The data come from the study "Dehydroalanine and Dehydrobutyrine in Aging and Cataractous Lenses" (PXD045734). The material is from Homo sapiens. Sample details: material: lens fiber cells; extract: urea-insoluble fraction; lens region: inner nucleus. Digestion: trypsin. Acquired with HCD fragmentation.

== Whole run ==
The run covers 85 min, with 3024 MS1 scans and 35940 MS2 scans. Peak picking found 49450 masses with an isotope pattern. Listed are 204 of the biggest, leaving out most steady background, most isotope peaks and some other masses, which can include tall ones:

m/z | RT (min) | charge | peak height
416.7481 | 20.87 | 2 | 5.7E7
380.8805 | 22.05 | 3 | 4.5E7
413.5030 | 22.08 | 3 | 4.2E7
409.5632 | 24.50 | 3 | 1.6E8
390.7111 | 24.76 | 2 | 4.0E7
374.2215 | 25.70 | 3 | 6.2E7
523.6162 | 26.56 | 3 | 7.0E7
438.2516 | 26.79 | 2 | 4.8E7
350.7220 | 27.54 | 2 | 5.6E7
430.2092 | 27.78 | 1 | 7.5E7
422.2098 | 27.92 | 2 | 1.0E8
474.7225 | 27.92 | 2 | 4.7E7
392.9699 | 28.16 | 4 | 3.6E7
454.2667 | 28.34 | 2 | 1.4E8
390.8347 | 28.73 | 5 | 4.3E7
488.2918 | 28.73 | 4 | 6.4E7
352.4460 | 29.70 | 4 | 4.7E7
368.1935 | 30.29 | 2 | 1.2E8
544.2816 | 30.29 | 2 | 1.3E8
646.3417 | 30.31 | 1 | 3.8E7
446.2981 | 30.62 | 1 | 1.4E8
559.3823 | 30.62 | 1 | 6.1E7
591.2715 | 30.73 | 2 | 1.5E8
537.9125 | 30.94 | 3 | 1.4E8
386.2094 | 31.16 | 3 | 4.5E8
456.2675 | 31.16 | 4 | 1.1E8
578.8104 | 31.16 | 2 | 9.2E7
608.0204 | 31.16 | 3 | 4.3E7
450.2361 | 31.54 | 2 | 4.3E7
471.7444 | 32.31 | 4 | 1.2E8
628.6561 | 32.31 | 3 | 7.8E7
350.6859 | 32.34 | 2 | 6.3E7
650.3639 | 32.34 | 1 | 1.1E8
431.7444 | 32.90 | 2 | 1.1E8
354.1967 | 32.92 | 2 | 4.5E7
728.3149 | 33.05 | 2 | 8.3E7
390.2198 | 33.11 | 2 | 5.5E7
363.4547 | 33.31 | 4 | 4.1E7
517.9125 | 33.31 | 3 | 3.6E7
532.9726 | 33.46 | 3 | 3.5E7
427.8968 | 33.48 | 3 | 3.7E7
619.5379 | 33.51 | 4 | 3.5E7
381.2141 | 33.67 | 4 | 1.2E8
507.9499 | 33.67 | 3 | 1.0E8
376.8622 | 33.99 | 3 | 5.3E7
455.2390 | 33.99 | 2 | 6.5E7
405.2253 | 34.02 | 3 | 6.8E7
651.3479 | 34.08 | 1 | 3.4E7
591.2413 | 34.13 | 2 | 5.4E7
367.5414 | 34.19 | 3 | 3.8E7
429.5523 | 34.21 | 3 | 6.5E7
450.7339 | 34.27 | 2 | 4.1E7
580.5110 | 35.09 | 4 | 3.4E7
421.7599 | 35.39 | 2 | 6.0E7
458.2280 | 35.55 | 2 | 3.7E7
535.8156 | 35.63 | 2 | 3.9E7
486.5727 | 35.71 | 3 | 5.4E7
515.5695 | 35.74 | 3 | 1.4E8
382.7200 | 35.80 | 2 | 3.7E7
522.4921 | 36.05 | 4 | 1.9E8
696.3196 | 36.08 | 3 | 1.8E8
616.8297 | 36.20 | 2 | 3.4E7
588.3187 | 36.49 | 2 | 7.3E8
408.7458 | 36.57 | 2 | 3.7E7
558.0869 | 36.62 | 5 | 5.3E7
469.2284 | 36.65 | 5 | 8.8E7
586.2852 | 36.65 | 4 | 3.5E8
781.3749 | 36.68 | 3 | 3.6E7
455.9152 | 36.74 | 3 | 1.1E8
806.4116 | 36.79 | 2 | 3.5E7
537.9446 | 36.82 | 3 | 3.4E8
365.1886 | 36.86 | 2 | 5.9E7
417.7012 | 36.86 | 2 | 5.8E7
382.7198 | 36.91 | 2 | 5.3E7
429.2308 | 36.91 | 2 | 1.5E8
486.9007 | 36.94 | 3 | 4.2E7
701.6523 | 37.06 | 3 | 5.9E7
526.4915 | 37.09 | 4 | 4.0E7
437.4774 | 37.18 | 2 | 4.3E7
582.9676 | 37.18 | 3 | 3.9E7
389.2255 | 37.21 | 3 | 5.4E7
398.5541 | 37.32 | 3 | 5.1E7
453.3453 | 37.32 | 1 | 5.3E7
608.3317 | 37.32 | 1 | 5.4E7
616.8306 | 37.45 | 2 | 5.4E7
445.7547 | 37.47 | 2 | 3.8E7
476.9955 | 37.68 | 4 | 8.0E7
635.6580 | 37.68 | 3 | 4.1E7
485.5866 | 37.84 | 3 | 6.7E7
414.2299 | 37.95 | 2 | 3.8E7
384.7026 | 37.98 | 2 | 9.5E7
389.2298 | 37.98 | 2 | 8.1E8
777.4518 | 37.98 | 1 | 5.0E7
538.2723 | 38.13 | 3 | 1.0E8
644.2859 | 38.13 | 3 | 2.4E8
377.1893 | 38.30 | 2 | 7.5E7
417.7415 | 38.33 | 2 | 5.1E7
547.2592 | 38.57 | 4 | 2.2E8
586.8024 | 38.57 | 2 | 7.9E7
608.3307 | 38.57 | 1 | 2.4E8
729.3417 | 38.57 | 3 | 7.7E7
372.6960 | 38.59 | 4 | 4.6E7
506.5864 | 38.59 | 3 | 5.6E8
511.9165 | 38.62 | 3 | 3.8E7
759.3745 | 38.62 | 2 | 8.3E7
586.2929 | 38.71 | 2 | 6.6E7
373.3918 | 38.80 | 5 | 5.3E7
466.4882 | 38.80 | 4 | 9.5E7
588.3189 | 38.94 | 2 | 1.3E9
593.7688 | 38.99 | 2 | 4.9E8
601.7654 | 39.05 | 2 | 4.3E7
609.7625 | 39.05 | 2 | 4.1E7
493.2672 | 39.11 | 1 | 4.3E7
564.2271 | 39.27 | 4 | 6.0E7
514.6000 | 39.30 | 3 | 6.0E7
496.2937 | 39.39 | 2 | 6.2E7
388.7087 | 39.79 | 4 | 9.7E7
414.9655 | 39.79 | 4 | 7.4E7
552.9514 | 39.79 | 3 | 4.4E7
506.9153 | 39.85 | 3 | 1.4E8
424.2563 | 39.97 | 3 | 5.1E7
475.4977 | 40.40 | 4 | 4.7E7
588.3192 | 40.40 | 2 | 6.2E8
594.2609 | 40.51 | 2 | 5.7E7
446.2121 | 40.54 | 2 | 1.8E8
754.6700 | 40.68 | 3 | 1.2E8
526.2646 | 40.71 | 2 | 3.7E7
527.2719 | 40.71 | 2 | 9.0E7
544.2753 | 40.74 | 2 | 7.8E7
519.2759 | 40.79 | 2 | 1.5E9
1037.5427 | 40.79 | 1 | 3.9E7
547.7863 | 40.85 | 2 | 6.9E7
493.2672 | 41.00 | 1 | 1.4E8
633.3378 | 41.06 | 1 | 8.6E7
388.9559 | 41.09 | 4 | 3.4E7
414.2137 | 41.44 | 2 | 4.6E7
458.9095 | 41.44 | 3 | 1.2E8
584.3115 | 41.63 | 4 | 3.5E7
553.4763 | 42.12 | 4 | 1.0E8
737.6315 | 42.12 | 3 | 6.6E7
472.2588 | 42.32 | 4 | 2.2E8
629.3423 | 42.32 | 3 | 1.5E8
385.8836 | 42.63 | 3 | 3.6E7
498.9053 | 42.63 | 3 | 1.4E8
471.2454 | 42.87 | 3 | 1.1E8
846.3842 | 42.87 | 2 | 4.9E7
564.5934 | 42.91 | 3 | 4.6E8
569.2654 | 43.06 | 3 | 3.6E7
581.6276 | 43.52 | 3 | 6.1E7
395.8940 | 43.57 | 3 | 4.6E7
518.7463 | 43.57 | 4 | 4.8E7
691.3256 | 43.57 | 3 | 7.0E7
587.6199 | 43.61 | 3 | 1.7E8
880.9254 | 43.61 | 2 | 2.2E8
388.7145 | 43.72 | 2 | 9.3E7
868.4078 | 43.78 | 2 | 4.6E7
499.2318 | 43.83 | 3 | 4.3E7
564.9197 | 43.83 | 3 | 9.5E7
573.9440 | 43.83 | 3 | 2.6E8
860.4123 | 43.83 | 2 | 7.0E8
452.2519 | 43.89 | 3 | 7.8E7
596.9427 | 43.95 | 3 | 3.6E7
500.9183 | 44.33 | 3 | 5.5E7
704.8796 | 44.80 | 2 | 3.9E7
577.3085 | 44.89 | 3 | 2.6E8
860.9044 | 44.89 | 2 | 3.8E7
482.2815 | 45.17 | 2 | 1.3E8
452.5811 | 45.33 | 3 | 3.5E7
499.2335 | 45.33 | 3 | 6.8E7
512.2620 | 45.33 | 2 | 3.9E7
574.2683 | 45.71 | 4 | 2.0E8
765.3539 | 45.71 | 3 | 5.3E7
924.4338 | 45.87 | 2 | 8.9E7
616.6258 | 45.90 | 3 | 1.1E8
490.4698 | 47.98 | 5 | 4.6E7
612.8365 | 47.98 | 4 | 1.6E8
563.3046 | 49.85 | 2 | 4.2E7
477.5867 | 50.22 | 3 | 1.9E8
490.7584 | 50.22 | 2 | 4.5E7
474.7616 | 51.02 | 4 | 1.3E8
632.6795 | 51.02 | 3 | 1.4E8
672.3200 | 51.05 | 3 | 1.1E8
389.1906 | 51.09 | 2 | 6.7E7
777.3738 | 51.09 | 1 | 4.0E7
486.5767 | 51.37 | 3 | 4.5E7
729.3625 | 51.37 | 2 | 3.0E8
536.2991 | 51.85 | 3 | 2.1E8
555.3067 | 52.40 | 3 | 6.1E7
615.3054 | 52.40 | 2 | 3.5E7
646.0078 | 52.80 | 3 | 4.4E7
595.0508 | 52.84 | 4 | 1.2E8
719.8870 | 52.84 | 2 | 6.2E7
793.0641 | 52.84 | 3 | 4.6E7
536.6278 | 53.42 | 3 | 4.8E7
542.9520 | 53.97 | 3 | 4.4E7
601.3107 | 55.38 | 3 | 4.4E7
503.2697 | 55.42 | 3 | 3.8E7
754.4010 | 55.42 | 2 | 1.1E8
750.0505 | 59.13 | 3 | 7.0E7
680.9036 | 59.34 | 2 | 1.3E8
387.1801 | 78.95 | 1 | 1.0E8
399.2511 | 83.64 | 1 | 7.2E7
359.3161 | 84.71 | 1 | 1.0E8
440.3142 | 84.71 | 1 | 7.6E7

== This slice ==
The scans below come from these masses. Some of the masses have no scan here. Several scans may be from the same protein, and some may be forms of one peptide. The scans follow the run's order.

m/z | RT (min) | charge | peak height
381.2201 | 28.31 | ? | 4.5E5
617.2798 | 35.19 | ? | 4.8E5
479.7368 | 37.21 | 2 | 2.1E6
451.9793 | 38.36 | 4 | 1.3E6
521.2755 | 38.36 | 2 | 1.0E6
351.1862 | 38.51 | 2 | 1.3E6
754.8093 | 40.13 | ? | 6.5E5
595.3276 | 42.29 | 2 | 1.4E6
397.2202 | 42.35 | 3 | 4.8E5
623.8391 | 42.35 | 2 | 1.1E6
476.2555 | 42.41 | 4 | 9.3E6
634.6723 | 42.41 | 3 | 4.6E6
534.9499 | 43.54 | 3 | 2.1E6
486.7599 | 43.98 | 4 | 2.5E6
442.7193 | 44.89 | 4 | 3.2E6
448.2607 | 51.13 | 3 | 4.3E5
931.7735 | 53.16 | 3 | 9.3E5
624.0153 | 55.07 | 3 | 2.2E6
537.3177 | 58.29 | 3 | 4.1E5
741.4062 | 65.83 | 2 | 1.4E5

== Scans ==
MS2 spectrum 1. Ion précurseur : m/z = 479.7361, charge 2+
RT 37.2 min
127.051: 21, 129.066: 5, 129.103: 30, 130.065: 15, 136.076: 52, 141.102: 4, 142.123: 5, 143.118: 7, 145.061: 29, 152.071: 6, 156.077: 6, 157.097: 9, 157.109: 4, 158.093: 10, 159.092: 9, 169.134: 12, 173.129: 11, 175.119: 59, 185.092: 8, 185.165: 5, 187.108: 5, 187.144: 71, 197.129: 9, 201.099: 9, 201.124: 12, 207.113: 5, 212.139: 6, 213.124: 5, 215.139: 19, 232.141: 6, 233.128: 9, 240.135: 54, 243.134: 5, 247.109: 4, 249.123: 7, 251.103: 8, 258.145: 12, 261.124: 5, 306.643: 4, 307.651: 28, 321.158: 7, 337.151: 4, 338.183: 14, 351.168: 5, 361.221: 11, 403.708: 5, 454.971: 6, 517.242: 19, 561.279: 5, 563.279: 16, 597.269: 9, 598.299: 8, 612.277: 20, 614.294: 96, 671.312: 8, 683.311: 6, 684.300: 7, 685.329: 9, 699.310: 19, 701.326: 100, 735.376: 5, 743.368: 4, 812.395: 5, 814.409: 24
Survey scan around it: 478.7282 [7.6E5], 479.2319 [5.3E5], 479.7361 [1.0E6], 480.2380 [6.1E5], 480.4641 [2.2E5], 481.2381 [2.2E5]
Plausible peptides: no reliable match

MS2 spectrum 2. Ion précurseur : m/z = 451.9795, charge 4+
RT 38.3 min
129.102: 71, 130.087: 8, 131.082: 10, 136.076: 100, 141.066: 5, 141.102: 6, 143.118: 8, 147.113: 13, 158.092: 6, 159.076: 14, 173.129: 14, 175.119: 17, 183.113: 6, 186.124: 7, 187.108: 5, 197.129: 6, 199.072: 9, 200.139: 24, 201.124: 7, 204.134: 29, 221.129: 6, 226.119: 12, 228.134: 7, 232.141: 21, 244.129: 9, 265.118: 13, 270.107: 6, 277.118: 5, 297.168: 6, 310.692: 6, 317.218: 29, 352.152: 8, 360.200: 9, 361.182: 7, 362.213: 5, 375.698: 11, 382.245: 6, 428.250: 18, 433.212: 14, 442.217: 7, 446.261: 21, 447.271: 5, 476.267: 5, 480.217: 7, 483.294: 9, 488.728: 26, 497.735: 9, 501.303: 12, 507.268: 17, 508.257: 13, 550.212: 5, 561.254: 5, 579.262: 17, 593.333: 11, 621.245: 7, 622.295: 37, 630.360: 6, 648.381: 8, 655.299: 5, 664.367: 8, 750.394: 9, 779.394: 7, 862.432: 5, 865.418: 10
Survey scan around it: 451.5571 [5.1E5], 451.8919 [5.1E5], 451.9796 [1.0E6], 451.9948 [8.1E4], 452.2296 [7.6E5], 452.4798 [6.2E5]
Plausible peptides: {"NLHVVFTM[Oxidation]NP[Oxidation]SSEGLK": "speculative", "NLH[Oxidation]VVFTM[Oxidation]NPSSEGLK": "speculative"}
Positional isomers that this scan does not fully resolve.
Peak annotations (first sequence): 129.10 (y1-H2O), 317.22 (y3), 488.73 (y9-H2O^2), 200.14 (a2), 446.26 (y4), 428.25 (y4-H2O), 147.11 (y1), 497.74 (y9^2), 130.09 (y1-NH3), 228.13 (b2)

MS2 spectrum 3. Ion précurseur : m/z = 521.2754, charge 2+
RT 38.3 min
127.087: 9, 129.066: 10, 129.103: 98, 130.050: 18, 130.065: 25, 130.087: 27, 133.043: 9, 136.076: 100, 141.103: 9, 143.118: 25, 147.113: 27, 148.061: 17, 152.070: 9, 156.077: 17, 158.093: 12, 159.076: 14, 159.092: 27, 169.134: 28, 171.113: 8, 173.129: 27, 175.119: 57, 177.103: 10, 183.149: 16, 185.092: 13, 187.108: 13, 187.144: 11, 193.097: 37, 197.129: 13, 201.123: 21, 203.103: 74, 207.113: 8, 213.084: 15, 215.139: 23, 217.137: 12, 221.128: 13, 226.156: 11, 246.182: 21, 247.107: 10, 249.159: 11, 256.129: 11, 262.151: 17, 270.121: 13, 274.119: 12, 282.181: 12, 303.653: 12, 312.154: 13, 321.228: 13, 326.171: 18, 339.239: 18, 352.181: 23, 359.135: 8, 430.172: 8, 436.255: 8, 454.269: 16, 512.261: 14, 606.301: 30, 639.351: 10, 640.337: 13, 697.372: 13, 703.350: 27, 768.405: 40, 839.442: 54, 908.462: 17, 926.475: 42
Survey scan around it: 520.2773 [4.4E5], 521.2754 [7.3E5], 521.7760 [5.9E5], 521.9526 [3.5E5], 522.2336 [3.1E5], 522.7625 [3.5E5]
Plausible peptides: {"KPIDWGAASP": "firm"}
Peak annotations: 203.10 (y2), 839.44 (b8), 926.48 (b9), 768.41 (b7), 159.09 (imm W), 326.17 (int(PID)), 339.24 (b3), 908.46 (b9-H2O), 454.27 (b4), 321.23 (b3-H2O), 697.37 (b6), 185.09 (y2-H2O), 256.13 (y3-H2O), 226.16 (b2), 436.26 (b4-H2O), 359.14 (int(DWG)), 430.17 (int(DWGA))

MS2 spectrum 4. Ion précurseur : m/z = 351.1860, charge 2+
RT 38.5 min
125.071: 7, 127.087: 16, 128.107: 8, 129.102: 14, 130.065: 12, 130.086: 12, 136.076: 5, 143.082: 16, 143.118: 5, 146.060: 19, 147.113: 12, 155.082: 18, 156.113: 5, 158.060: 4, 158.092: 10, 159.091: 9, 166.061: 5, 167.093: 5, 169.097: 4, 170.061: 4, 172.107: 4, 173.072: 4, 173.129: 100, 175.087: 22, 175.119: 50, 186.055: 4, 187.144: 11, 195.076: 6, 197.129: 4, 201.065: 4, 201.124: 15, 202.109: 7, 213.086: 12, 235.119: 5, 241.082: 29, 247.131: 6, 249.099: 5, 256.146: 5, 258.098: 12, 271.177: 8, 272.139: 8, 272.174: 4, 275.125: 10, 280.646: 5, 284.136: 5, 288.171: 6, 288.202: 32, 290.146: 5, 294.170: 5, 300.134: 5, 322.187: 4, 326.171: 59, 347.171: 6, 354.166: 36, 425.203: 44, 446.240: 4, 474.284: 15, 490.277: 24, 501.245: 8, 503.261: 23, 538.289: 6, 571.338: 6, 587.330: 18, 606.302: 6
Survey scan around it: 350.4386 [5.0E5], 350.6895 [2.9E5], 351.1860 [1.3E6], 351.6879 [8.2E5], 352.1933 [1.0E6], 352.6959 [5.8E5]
Plausible peptides: {"PGLSGDR": "speculative", "TPVGGDR": "speculative"}
Different peptides fit this precursor.
Peak annotations (first sequence): 175.12 (y1), 155.08 (b2), 127.09 (a2), 158.09 (y1-NH3), 272.14 (y2-H2O), 347.17 (y3), 290.15 (y2)

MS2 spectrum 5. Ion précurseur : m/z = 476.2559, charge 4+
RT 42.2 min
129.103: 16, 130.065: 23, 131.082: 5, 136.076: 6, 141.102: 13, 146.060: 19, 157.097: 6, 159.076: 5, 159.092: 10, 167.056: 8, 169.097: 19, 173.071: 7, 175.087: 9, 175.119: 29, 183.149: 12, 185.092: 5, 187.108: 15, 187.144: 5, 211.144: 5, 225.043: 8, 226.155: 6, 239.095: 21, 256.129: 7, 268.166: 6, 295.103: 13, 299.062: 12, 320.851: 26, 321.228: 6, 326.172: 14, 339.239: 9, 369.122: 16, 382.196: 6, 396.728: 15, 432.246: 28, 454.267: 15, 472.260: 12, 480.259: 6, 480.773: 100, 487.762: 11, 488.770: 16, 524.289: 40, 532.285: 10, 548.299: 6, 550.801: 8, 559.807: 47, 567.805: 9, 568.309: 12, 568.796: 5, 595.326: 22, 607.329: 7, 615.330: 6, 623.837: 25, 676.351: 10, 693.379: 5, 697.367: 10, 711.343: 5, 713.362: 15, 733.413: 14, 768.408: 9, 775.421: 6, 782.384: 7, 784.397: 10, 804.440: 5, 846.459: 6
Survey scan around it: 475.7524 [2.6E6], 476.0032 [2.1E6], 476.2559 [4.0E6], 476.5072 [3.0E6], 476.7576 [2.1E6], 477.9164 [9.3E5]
Compared with scan 3, the neutral mass is about 860.46 Da heavier. Recurring here: that scan's b2, b3 and b4.
Plausible peptides: {"KPIDW[Oxidation]GAASPAVQSFRR": "good"}
Peak annotations: 480.77 (y8^2), 559.81 (y10^2), 524.29 (y9^2), 175.12 (y1), 432.25 (y7^2), 320.85 (y8^3), 623.84 (y12^2), 595.33 (y11^2), 169.10 (int(PA)), 396.73 (y6^2), 454.27 (b4), 713.36 (b6), 326.17 (int(PID)), 141.10 (int(PA-CO)), 183.15 (int(PI-CO)), 472.26 (y8-NH3^2), 784.40 (b7), 676.35 (y5-NH3), 159.09 (imm W), 339.24 (b3), 550.80 (y10-H2O^2), 256.13 (int(ASP)), 782.38 (y14^2), 775.42 (y6-NH3), 321.23 (b3-H2O), 226.16 (b2), 157.10 (int(SP-CO)), 615.33 (y12-NH3^2), 846.46 (y7-NH3), 548.30 (y4-NH3), 268.17 (int(PAV)), 159.08 (int(AS)), 211.14 (int(PI)), 693.38 (y5), 131.08 (int(AS-CO)), 185.09 (int(SP))

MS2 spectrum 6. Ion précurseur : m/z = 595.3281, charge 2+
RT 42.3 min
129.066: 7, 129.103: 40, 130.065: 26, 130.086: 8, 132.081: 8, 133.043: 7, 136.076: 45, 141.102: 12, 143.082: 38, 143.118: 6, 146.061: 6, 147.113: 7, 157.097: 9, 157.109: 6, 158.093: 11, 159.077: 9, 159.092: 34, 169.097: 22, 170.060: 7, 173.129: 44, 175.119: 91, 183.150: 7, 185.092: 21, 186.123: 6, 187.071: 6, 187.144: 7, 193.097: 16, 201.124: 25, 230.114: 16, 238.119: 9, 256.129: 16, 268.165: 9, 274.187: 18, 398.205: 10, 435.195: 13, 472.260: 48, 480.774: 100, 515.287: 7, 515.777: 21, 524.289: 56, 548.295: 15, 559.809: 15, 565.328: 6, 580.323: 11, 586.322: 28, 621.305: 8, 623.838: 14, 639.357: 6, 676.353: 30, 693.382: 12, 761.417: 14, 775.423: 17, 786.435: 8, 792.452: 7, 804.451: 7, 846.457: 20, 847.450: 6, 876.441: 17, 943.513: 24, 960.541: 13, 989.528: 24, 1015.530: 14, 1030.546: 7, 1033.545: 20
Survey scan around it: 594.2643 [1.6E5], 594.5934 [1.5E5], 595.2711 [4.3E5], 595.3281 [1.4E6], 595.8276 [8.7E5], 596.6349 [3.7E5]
Relative to scan 5, the neutral mass is about 712.35 Da lighter. Shared peaks include that scan's y1, y5, y8^2, y9^2 and y10^2.
Plausible peptides: {"AASPAVQSFRR": "firm"}
Peak annotations: 480.77 (y8^2), 175.12 (y1), 524.29 (y9^2), 472.26 (y8-NH3^2), 143.08 (b2), 676.35 (y5-NH3), 586.32 (p-H2O^2), 943.51 (y8-NH3), 169.10 (int(PA)), 185.09 (int(SP)), 515.78 (y9-NH3^2), 846.46 (y7-NH3), 775.42 (y6-NH3), 256.13 (int(ASP)), 230.11 (b3), 548.30 (y4-NH3), 559.81 (y10^2), 1015.53 (b10), 960.54 (y8), 141.10 (int(PA-CO)), 693.38 (y5), 158.09 (y1-NH3), 398.21 (b5), 157.10 (int(SP-CO)), 268.17 (int(PAV)), 238.12 (int(ASP-H2O)), 159.08 (int(AS)), 515.29 (y9-H2O^2), 792.45 (y6), 1030.55 (y9-NH3), 565.33 (y4), 157.11 (y1-H2O)

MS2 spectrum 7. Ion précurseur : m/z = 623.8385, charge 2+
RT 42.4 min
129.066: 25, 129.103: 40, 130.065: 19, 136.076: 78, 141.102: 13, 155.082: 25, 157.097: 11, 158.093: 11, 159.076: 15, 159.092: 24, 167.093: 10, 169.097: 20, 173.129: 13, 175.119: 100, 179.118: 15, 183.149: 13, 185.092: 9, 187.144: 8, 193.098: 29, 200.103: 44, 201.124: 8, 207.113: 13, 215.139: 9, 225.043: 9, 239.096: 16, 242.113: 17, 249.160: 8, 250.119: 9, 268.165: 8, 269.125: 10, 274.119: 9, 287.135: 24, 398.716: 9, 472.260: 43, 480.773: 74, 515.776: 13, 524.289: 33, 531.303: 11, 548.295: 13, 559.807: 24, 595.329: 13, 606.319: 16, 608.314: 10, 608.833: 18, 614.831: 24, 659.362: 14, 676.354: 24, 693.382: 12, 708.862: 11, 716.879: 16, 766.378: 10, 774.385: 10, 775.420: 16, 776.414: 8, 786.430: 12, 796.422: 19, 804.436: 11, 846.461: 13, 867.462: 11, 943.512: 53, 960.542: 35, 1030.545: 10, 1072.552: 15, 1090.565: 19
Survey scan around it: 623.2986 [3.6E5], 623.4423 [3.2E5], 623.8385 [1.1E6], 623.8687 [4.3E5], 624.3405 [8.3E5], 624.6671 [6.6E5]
Relative to scan 6, the neutral mass is about 57.02 Da heavier. The peaks in common include that scan's y1, y5, y8, y8^2, y9^2 and y10^2. Moved by the same mass: scan 6's b2 to 200.10 (b3 here), b3 to 287.14 (b4 here), b10 to 1072.55 (b11 here).
Plausible peptides: {"GAASPAVQSFRR": "firm"}
Peak annotations: 175.12 (y1), 480.77 (y8^2), 943.51 (y8-NH3), 200.10 (b3), 472.26 (y8-NH3^2), 960.54 (y8), 524.29 (y9^2), 129.07 (b2), 614.83 (p-H2O^2), 559.81 (y10^2), 676.35 (y5-NH3), 287.14 (b4), 169.10 (int(PA)), 775.42 (y6-NH3), 1072.55 (b11), 159.08 (int(AS)), 595.33 (y11^2), 846.46 (y7-NH3), 515.78 (y9-NH3^2), 548.30 (y4-NH3), 141.10 (int(PA-CO)), 693.38 (y5), 158.09 (y1-NH3), 157.10 (int(SP-CO)), 269.13 (b4-H2O), 1030.55 (y9-NH3), 185.09 (int(SP)), 268.17 (int(PAV))

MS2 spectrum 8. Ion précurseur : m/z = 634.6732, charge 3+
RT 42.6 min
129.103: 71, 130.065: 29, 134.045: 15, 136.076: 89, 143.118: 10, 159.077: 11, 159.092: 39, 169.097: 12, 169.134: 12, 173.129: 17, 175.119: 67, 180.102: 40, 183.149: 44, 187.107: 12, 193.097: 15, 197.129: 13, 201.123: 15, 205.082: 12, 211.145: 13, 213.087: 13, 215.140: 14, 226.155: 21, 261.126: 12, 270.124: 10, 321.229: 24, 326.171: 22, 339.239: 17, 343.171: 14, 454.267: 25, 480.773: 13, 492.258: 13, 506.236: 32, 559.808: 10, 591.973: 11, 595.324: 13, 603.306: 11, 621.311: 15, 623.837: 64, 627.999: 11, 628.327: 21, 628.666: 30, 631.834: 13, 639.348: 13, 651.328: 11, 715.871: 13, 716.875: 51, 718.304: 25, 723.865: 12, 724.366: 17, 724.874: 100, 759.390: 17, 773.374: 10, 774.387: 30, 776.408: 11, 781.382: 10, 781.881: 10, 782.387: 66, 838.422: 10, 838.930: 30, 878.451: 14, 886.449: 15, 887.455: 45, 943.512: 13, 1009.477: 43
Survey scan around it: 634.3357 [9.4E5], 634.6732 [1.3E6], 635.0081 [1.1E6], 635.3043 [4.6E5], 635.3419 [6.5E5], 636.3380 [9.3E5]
The same neutral mass as scan 5, in a different charge state and at about the same time. Recurring here: that scan's b3, b4, y1, y8^2, y10^2, y11^2, y12^2 and y14^2.
Plausible peptides: {"KPIDW[Oxidation]GAASPAVQSFRR": "fair"}
Peak annotations: 724.87 (y13^2), 175.12 (y1), 782.39 (y14^2), 623.84 (y12^2), 887.46 (y16^2), 183.15 (int(PI-CO)), 159.09 (imm W), 838.93 (y15^2), 628.67 (p-H2O^3), 454.27 (b4), 321.23 (b3-H2O), 326.17 (int(PID)), 226.16 (b2), 339.24 (b3), 878.45 (y16-H2O^2), 211.15 (int(PI)), 480.77 (y8^2), 943.51 (y8-NH3), 715.87 (y13-H2O^2), 595.32 (y11^2), 169.10 (int(PA)), 159.08 (int(AS)), 591.97 (y16^3), 559.81 (y10^2)

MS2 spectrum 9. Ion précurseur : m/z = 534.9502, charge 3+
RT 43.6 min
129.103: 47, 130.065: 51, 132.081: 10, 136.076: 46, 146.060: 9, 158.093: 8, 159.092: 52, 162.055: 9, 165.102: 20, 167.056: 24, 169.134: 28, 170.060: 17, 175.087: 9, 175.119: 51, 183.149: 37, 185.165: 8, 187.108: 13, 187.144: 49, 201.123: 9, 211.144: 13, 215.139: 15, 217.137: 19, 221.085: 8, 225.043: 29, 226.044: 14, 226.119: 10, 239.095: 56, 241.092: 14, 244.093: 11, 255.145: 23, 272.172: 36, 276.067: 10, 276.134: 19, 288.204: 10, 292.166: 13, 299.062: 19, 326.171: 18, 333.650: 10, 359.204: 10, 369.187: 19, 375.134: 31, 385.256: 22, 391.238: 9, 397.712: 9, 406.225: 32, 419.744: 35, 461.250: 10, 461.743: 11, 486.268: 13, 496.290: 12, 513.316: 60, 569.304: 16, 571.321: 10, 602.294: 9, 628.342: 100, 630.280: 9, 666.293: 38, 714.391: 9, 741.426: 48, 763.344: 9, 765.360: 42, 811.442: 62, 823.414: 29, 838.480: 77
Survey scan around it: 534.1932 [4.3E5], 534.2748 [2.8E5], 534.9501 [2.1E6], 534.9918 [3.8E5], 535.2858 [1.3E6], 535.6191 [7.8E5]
Plausible peptides: {"YKVC[Carbamidomethyl]DVPLDQLPR": "firm"}
Peak annotations: 628.34 (y5), 838.48 (y7), 513.32 (y4), 175.12 (y1), 741.43 (y6), 136.08 (imm Y), 765.36 (b6), 666.29 (b5), 183.15 (int(PL-CO)), 272.17 (y2), 419.74 (y7^2), 375.13 (int(VC[Carbamidomethyl]D)), 255.15 (y2-NH3), 385.26 (y3), 276.13 (b4^2), 326.17 (int(PLD)), 292.17 (b2), 211.14 (int(PL)), 496.29 (y4-NH3), 244.09 (int(DQ)), 333.65 (b5^2), 276.07 (int(C[Carbamidomethyl]D)), 391.24 (b3), 158.09 (y1-NH3)

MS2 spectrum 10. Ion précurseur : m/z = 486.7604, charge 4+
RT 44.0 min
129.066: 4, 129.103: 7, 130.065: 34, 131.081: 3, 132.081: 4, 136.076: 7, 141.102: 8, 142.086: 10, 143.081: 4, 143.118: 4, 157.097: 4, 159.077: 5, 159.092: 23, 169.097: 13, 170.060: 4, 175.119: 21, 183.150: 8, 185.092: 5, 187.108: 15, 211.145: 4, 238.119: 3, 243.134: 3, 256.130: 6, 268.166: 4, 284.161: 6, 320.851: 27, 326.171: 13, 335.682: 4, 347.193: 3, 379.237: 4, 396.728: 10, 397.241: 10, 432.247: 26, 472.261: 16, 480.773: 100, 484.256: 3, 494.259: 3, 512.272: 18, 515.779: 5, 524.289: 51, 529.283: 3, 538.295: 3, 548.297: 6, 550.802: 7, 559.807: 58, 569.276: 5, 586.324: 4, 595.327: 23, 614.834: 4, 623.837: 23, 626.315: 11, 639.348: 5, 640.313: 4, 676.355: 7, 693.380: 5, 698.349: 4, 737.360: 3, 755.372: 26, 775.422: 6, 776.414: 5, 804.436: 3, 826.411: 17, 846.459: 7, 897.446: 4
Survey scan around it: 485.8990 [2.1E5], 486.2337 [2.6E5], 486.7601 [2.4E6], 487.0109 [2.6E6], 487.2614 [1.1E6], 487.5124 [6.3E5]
Relative to scan 5, the neutral mass is about 42.02 Da heavier. Shared peaks include scan 5's y6^2, y7^2, y8^2, y8^3, y9^2, y10^2, y11^2 and y12^2. Moved by the same mass: that scan's b6 to 755.37, b7 to 826.41.
Plausible peptides: {"K[Carboxymethyl]PIDWGAASPAVQSFRR": "fair"}
Peak annotations: 480.77 (y8^2), 559.81 (y10^2), 524.29 (y9^2), 320.85 (y8^3), 432.25 (y7^2), 755.37 (b6), 159.09 (imm W), 623.84 (y12^2), 595.33 (y11^2), 175.12 (y1), 512.27 (b4), 826.41 (b7), 472.26 (y8-NH3^2), 326.17 (int(PID)), 169.10 (int(PA)), 397.24 (b3), 396.73 (y6^2), 141.10 (int(PA-CO)), 183.15 (int(PI-CO)), 676.36 (y5-NH3), 550.80 (y10-H2O^2), 846.46 (y7-NH3), 775.42 (y6-NH3), 256.13 (int(ASP)), 548.30 (y4-NH3), 284.16 (b2), 185.09 (int(SP)), 159.08 (int(AS)), 569.28 (int(PIDWG)), 515.78 (y9-NH3^2), 693.38 (y5), 640.31 (int(PIDWGA)), 379.24 (b3-H2O), 586.32 (y11-H2O^2), 268.17 (int(PAV)), 897.45 (b8), 698.35 (b5), 129.07 (int(GA)), 614.83 (y12-H2O^2), 157.10 (int(SP-CO)), 211.15 (int(PI)), 143.08 (int(AA)), 347.19 (y5^2), 131.08 (int(AS-CO)), 494.26 (b4-H2O), 737.36 (b6-H2O), 238.12 (int(ASP-H2O))

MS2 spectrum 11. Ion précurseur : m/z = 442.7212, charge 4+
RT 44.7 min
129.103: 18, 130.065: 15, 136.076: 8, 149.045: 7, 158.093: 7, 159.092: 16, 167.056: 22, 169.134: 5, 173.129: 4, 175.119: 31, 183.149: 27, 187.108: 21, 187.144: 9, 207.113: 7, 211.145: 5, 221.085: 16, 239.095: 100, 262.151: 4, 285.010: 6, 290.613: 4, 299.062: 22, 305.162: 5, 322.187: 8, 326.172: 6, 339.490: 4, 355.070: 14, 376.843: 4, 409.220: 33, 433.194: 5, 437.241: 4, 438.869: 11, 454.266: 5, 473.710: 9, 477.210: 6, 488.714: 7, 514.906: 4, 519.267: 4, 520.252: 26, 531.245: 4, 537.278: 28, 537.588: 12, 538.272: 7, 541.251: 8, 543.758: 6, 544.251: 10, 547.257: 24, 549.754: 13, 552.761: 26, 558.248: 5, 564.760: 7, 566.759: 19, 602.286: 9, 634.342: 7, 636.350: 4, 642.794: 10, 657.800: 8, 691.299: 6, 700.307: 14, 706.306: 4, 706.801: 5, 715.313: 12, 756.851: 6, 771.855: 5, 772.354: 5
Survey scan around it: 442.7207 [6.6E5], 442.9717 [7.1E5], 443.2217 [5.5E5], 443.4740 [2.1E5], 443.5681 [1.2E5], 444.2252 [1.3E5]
Plausible peptides: not identified

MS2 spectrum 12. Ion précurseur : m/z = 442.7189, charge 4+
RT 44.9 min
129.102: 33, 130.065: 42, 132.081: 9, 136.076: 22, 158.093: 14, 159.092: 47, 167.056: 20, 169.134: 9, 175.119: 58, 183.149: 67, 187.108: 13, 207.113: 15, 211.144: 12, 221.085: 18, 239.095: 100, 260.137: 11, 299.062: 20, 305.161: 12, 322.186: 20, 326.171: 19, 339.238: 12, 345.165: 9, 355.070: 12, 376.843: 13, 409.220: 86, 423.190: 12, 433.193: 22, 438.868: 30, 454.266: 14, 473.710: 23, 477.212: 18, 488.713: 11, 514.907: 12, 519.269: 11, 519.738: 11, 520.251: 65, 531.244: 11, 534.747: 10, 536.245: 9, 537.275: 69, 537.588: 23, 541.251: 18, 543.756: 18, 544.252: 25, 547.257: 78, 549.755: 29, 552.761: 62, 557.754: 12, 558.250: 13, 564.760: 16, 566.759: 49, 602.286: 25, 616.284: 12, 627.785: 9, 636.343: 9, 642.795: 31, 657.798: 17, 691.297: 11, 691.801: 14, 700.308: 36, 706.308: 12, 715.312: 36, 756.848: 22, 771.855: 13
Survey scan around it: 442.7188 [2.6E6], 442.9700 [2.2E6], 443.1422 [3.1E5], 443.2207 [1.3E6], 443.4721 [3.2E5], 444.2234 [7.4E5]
Plausible peptides: no peptide assigned

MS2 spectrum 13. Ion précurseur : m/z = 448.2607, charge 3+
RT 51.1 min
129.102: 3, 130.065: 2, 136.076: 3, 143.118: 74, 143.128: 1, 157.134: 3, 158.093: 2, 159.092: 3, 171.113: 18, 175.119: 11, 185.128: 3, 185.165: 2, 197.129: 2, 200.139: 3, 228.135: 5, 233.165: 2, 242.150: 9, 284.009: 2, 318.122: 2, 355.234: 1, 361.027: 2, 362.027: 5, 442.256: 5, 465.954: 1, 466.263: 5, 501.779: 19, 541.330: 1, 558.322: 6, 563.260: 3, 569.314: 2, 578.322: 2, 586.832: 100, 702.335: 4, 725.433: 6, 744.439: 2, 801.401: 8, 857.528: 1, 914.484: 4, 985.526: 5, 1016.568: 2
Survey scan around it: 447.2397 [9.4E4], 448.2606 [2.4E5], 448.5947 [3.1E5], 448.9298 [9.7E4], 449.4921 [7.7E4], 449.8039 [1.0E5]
Plausible peptides: {"GIGLAIVRDLC[Carbamidomethyl]R": "firm"}
Peak annotations: 586.83 (y10^2), 143.12 (a2), 501.78 (y8^2), 171.11 (b2), 175.12 (y1), 242.15 (int(GLA)), 801.40 (y6-NH3), 558.32 (y9^2), 228.14 (b3), 985.53 (y8-NH3), 442.26 (p-H2O^3), 466.26 (y7^2), 702.34 (y5-NH3), 914.48 (y7-NH3), 200.14 (a3), 157.13 (int(LA-CO)), 185.13 (int(LA)), 563.26 (y4), 578.32 (y10-NH3^2), 318.12 (y2-NH3), 158.09 (y1-NH3), 355.23 (int(IGLA))

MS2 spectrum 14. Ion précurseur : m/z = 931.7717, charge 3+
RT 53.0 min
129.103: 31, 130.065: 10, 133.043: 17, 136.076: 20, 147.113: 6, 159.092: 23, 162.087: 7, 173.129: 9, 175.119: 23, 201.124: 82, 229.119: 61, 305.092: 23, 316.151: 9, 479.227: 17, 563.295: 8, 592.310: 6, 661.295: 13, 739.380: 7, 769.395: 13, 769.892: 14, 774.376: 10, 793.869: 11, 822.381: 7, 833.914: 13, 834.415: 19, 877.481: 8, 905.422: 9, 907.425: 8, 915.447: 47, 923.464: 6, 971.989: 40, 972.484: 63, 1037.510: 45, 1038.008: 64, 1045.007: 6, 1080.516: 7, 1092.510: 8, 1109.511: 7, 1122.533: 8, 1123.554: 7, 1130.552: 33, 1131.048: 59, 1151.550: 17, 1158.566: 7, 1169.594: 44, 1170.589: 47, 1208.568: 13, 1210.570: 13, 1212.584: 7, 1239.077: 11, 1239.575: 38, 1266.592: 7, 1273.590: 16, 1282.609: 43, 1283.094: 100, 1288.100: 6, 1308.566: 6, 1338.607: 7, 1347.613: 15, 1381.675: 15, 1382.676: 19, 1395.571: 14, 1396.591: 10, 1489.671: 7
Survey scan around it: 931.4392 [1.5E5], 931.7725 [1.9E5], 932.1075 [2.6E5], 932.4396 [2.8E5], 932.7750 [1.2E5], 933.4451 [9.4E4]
Plausible peptides: {"HTGPGILSMAN[Deamidated]AGPNTN[Deamidated]GSQFFIC[Carbamidomethyl]TAK": "fair"}
Peak annotations: 201.12 (y2-NH3), 129.10 (y1-H2O), 1151.55 (b12), 133.04 (imm C(cam)), 479.23 (y4), 1273.59 (y11), 1208.57 (b13), 563.30 (b6), 1092.51 (b22-H2O^2), 739.38 (y6), 1123.55 (a12), 1158.57 (y10), 1080.52 (b11), 592.31 (y5), 147.11 (y1)

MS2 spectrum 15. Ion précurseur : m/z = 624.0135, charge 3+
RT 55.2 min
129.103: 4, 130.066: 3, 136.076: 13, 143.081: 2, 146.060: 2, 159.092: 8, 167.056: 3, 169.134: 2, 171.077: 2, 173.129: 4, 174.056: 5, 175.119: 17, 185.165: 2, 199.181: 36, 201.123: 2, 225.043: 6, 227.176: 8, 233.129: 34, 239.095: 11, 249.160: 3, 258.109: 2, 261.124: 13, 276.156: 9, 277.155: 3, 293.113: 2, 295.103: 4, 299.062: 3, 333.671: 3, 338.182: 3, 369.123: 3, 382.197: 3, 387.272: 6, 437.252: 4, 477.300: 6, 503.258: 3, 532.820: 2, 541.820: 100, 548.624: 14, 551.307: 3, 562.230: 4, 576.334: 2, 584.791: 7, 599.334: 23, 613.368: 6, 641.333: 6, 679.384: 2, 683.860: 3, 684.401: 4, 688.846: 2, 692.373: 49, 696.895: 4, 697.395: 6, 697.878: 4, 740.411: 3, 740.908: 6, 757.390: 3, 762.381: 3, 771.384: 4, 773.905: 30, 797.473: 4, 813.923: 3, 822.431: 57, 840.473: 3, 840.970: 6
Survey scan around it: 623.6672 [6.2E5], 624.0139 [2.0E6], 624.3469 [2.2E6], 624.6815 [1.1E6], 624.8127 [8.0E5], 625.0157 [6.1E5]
Plausible peptides: {"LLPYWN[Deamidated]ERIAPEVLR": "firm"}
Peak annotations: 541.82 (y9^2), 822.43 (y13^2), 692.37 (y11^2), 199.18 (a2), 233.13 (int(PY-CO)), 773.91 (y12^2), 599.33 (y10^2), 175.12 (y1), 548.62 (y13^3), 136.08 (imm Y), 261.12 (int(PY)), 159.09 (imm W), 227.18 (b2), 477.30 (y8^2), 387.27 (y3), 613.37 (y5), 562.23 (int(PYWN[Deamidated])), 684.40 (y6), 683.86 (y11-NH3^2), 813.92 (y13-NH3^2), 532.82 (y9-H2O^2)

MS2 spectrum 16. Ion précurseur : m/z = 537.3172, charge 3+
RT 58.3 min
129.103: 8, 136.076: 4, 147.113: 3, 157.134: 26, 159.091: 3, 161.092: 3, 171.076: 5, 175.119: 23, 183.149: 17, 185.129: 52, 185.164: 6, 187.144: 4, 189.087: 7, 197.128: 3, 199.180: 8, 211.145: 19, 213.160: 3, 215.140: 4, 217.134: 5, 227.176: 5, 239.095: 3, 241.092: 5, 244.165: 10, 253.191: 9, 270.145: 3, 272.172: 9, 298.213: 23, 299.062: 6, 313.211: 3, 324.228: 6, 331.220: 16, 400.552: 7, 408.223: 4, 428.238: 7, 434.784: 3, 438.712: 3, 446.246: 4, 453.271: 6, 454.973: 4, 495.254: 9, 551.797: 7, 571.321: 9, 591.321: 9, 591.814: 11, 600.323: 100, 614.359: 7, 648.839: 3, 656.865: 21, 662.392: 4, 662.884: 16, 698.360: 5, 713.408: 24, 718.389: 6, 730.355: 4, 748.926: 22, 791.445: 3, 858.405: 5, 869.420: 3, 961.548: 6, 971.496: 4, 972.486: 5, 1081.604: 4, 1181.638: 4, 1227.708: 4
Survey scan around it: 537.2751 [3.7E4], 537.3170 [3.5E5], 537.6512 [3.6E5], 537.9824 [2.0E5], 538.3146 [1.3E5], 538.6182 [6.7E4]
Plausible peptides: {"IALLPLLQ[Deamidated]AETDRR": "firm"}
Peak annotations: 600.32 (y10^2), 185.13 (b2), 157.13 (a2), 713.41 (y12^2), 298.21 (b3), 175.12 (y1), 748.93 (y13^2), 656.87 (y11^2), 211.15 (int(LP)), 183.15 (int(LP-CO)), 331.22 (y2), 591.81 (y10-NH3^2), 591.32 (y10-H2O^2), 495.25 (y8^2), 199.18 (int(LL-CO)), 551.80 (y9^2), 428.24 (y3-H2O), 324.23 (int(LLP)), 453.27 (int(PLLQ[Deamidated])), 227.18 (int(LL)), 858.41 (y7-H2O), 446.25 (y3), 971.50 (y8-H2O), 1181.64 (y10-H2O), 730.36 (y6-NH3), 313.21 (y2-H2O), 438.71 (y7^2)

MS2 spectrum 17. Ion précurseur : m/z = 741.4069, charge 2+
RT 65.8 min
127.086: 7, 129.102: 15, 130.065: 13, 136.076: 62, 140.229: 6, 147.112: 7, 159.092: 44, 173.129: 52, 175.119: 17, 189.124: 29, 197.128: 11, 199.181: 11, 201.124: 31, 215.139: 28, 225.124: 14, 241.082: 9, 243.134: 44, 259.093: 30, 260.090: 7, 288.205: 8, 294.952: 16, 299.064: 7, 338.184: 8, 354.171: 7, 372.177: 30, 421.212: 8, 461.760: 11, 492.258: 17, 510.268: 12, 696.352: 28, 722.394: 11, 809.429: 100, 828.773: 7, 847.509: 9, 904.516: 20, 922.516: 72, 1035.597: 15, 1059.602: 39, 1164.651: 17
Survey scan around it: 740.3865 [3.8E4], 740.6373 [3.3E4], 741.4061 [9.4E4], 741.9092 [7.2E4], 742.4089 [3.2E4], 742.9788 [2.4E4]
Plausible peptides: {"SIHTAWLILEELG": "firm"}
Peak annotations: 809.43 (b7), 922.52 (b8), 173.13 (a2), 159.09 (imm W), 243.13 (int(LE)), 201.12 (b2), 259.09 (int(EE)), 372.18 (int(LEE)), 189.12 (y2), 215.14 (int(LE-CO)), 696.35 (b6), 904.52 (b8-H2O), 492.26 (b5-H2O), 1164.65 (b10), 1035.60 (b9), 225.12 (int(LE-H2O)), 510.27 (b5), 461.76 (b8^2), 241.08 (int(EE-H2O)), 421.21 (b4-H2O), 338.18 (b3)

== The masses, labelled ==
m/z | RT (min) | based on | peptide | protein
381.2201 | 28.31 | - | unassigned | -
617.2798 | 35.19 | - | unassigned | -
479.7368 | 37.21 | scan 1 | unassigned | -
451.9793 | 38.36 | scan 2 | NLHVVFTM[Oxidation]NP[Oxidation]SSEGLK (only a guess) | DYNC1H1, if the peptide is right
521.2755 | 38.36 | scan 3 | KPIDWGAASP | CRYGS
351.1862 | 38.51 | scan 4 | PGLSGDR (only a guess) | -
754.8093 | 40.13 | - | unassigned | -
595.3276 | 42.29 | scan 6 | AASPAVQSFRR | CRYGS
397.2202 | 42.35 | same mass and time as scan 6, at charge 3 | AASPAVQSFRR | CRYGS
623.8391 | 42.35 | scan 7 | GAASPAVQSFRR | CRYGS
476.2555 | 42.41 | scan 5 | KPIDW[Oxidation]GAASPAVQSFRR | CRYGS
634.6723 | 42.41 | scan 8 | KPIDW[Oxidation]GAASPAVQSFRR (uncertain) | CRYGS, if the peptide is right
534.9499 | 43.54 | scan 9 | YKVC[Carbamidomethyl]DVPLDQLPR | BPGM
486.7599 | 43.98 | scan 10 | K[Carboxymethyl]PIDWGAASPAVQSFRR (uncertain) | CRYGS, if the peptide is right
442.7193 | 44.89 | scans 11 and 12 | unassigned | -
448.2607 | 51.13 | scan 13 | GIGLAIVRDLC[Carbamidomethyl]R | CBR1
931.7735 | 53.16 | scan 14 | HTGPGILSMAN[Deamidated]AGPNTN[Deamidated]GSQFFIC[Carbamidomethyl]TAK (uncertain) | PPIA, if the peptide is right
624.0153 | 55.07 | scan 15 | LLPYWN[Deamidated]ERIAPEVLR | BPGM
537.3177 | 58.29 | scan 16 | IALLPLLQ[Deamidated]AETDRR | NDUFA13
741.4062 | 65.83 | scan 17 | SIHTAWLILEELG | BPGM

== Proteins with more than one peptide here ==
- Scans 3, 5, 6 and 7: 4 peptides of Gamma-crystallin S (CRYGS, P22914). These scans cover residues 159-175 of its 178 residues. Scans 8 and 10 may belong here too.
- Scans 9, 15 and 17: 3 peptides of Bisphosphoglycerate mutase (BPGM, P07738). These scans cover residues 63-75, 142-154 and 165-179 of its 259 residues.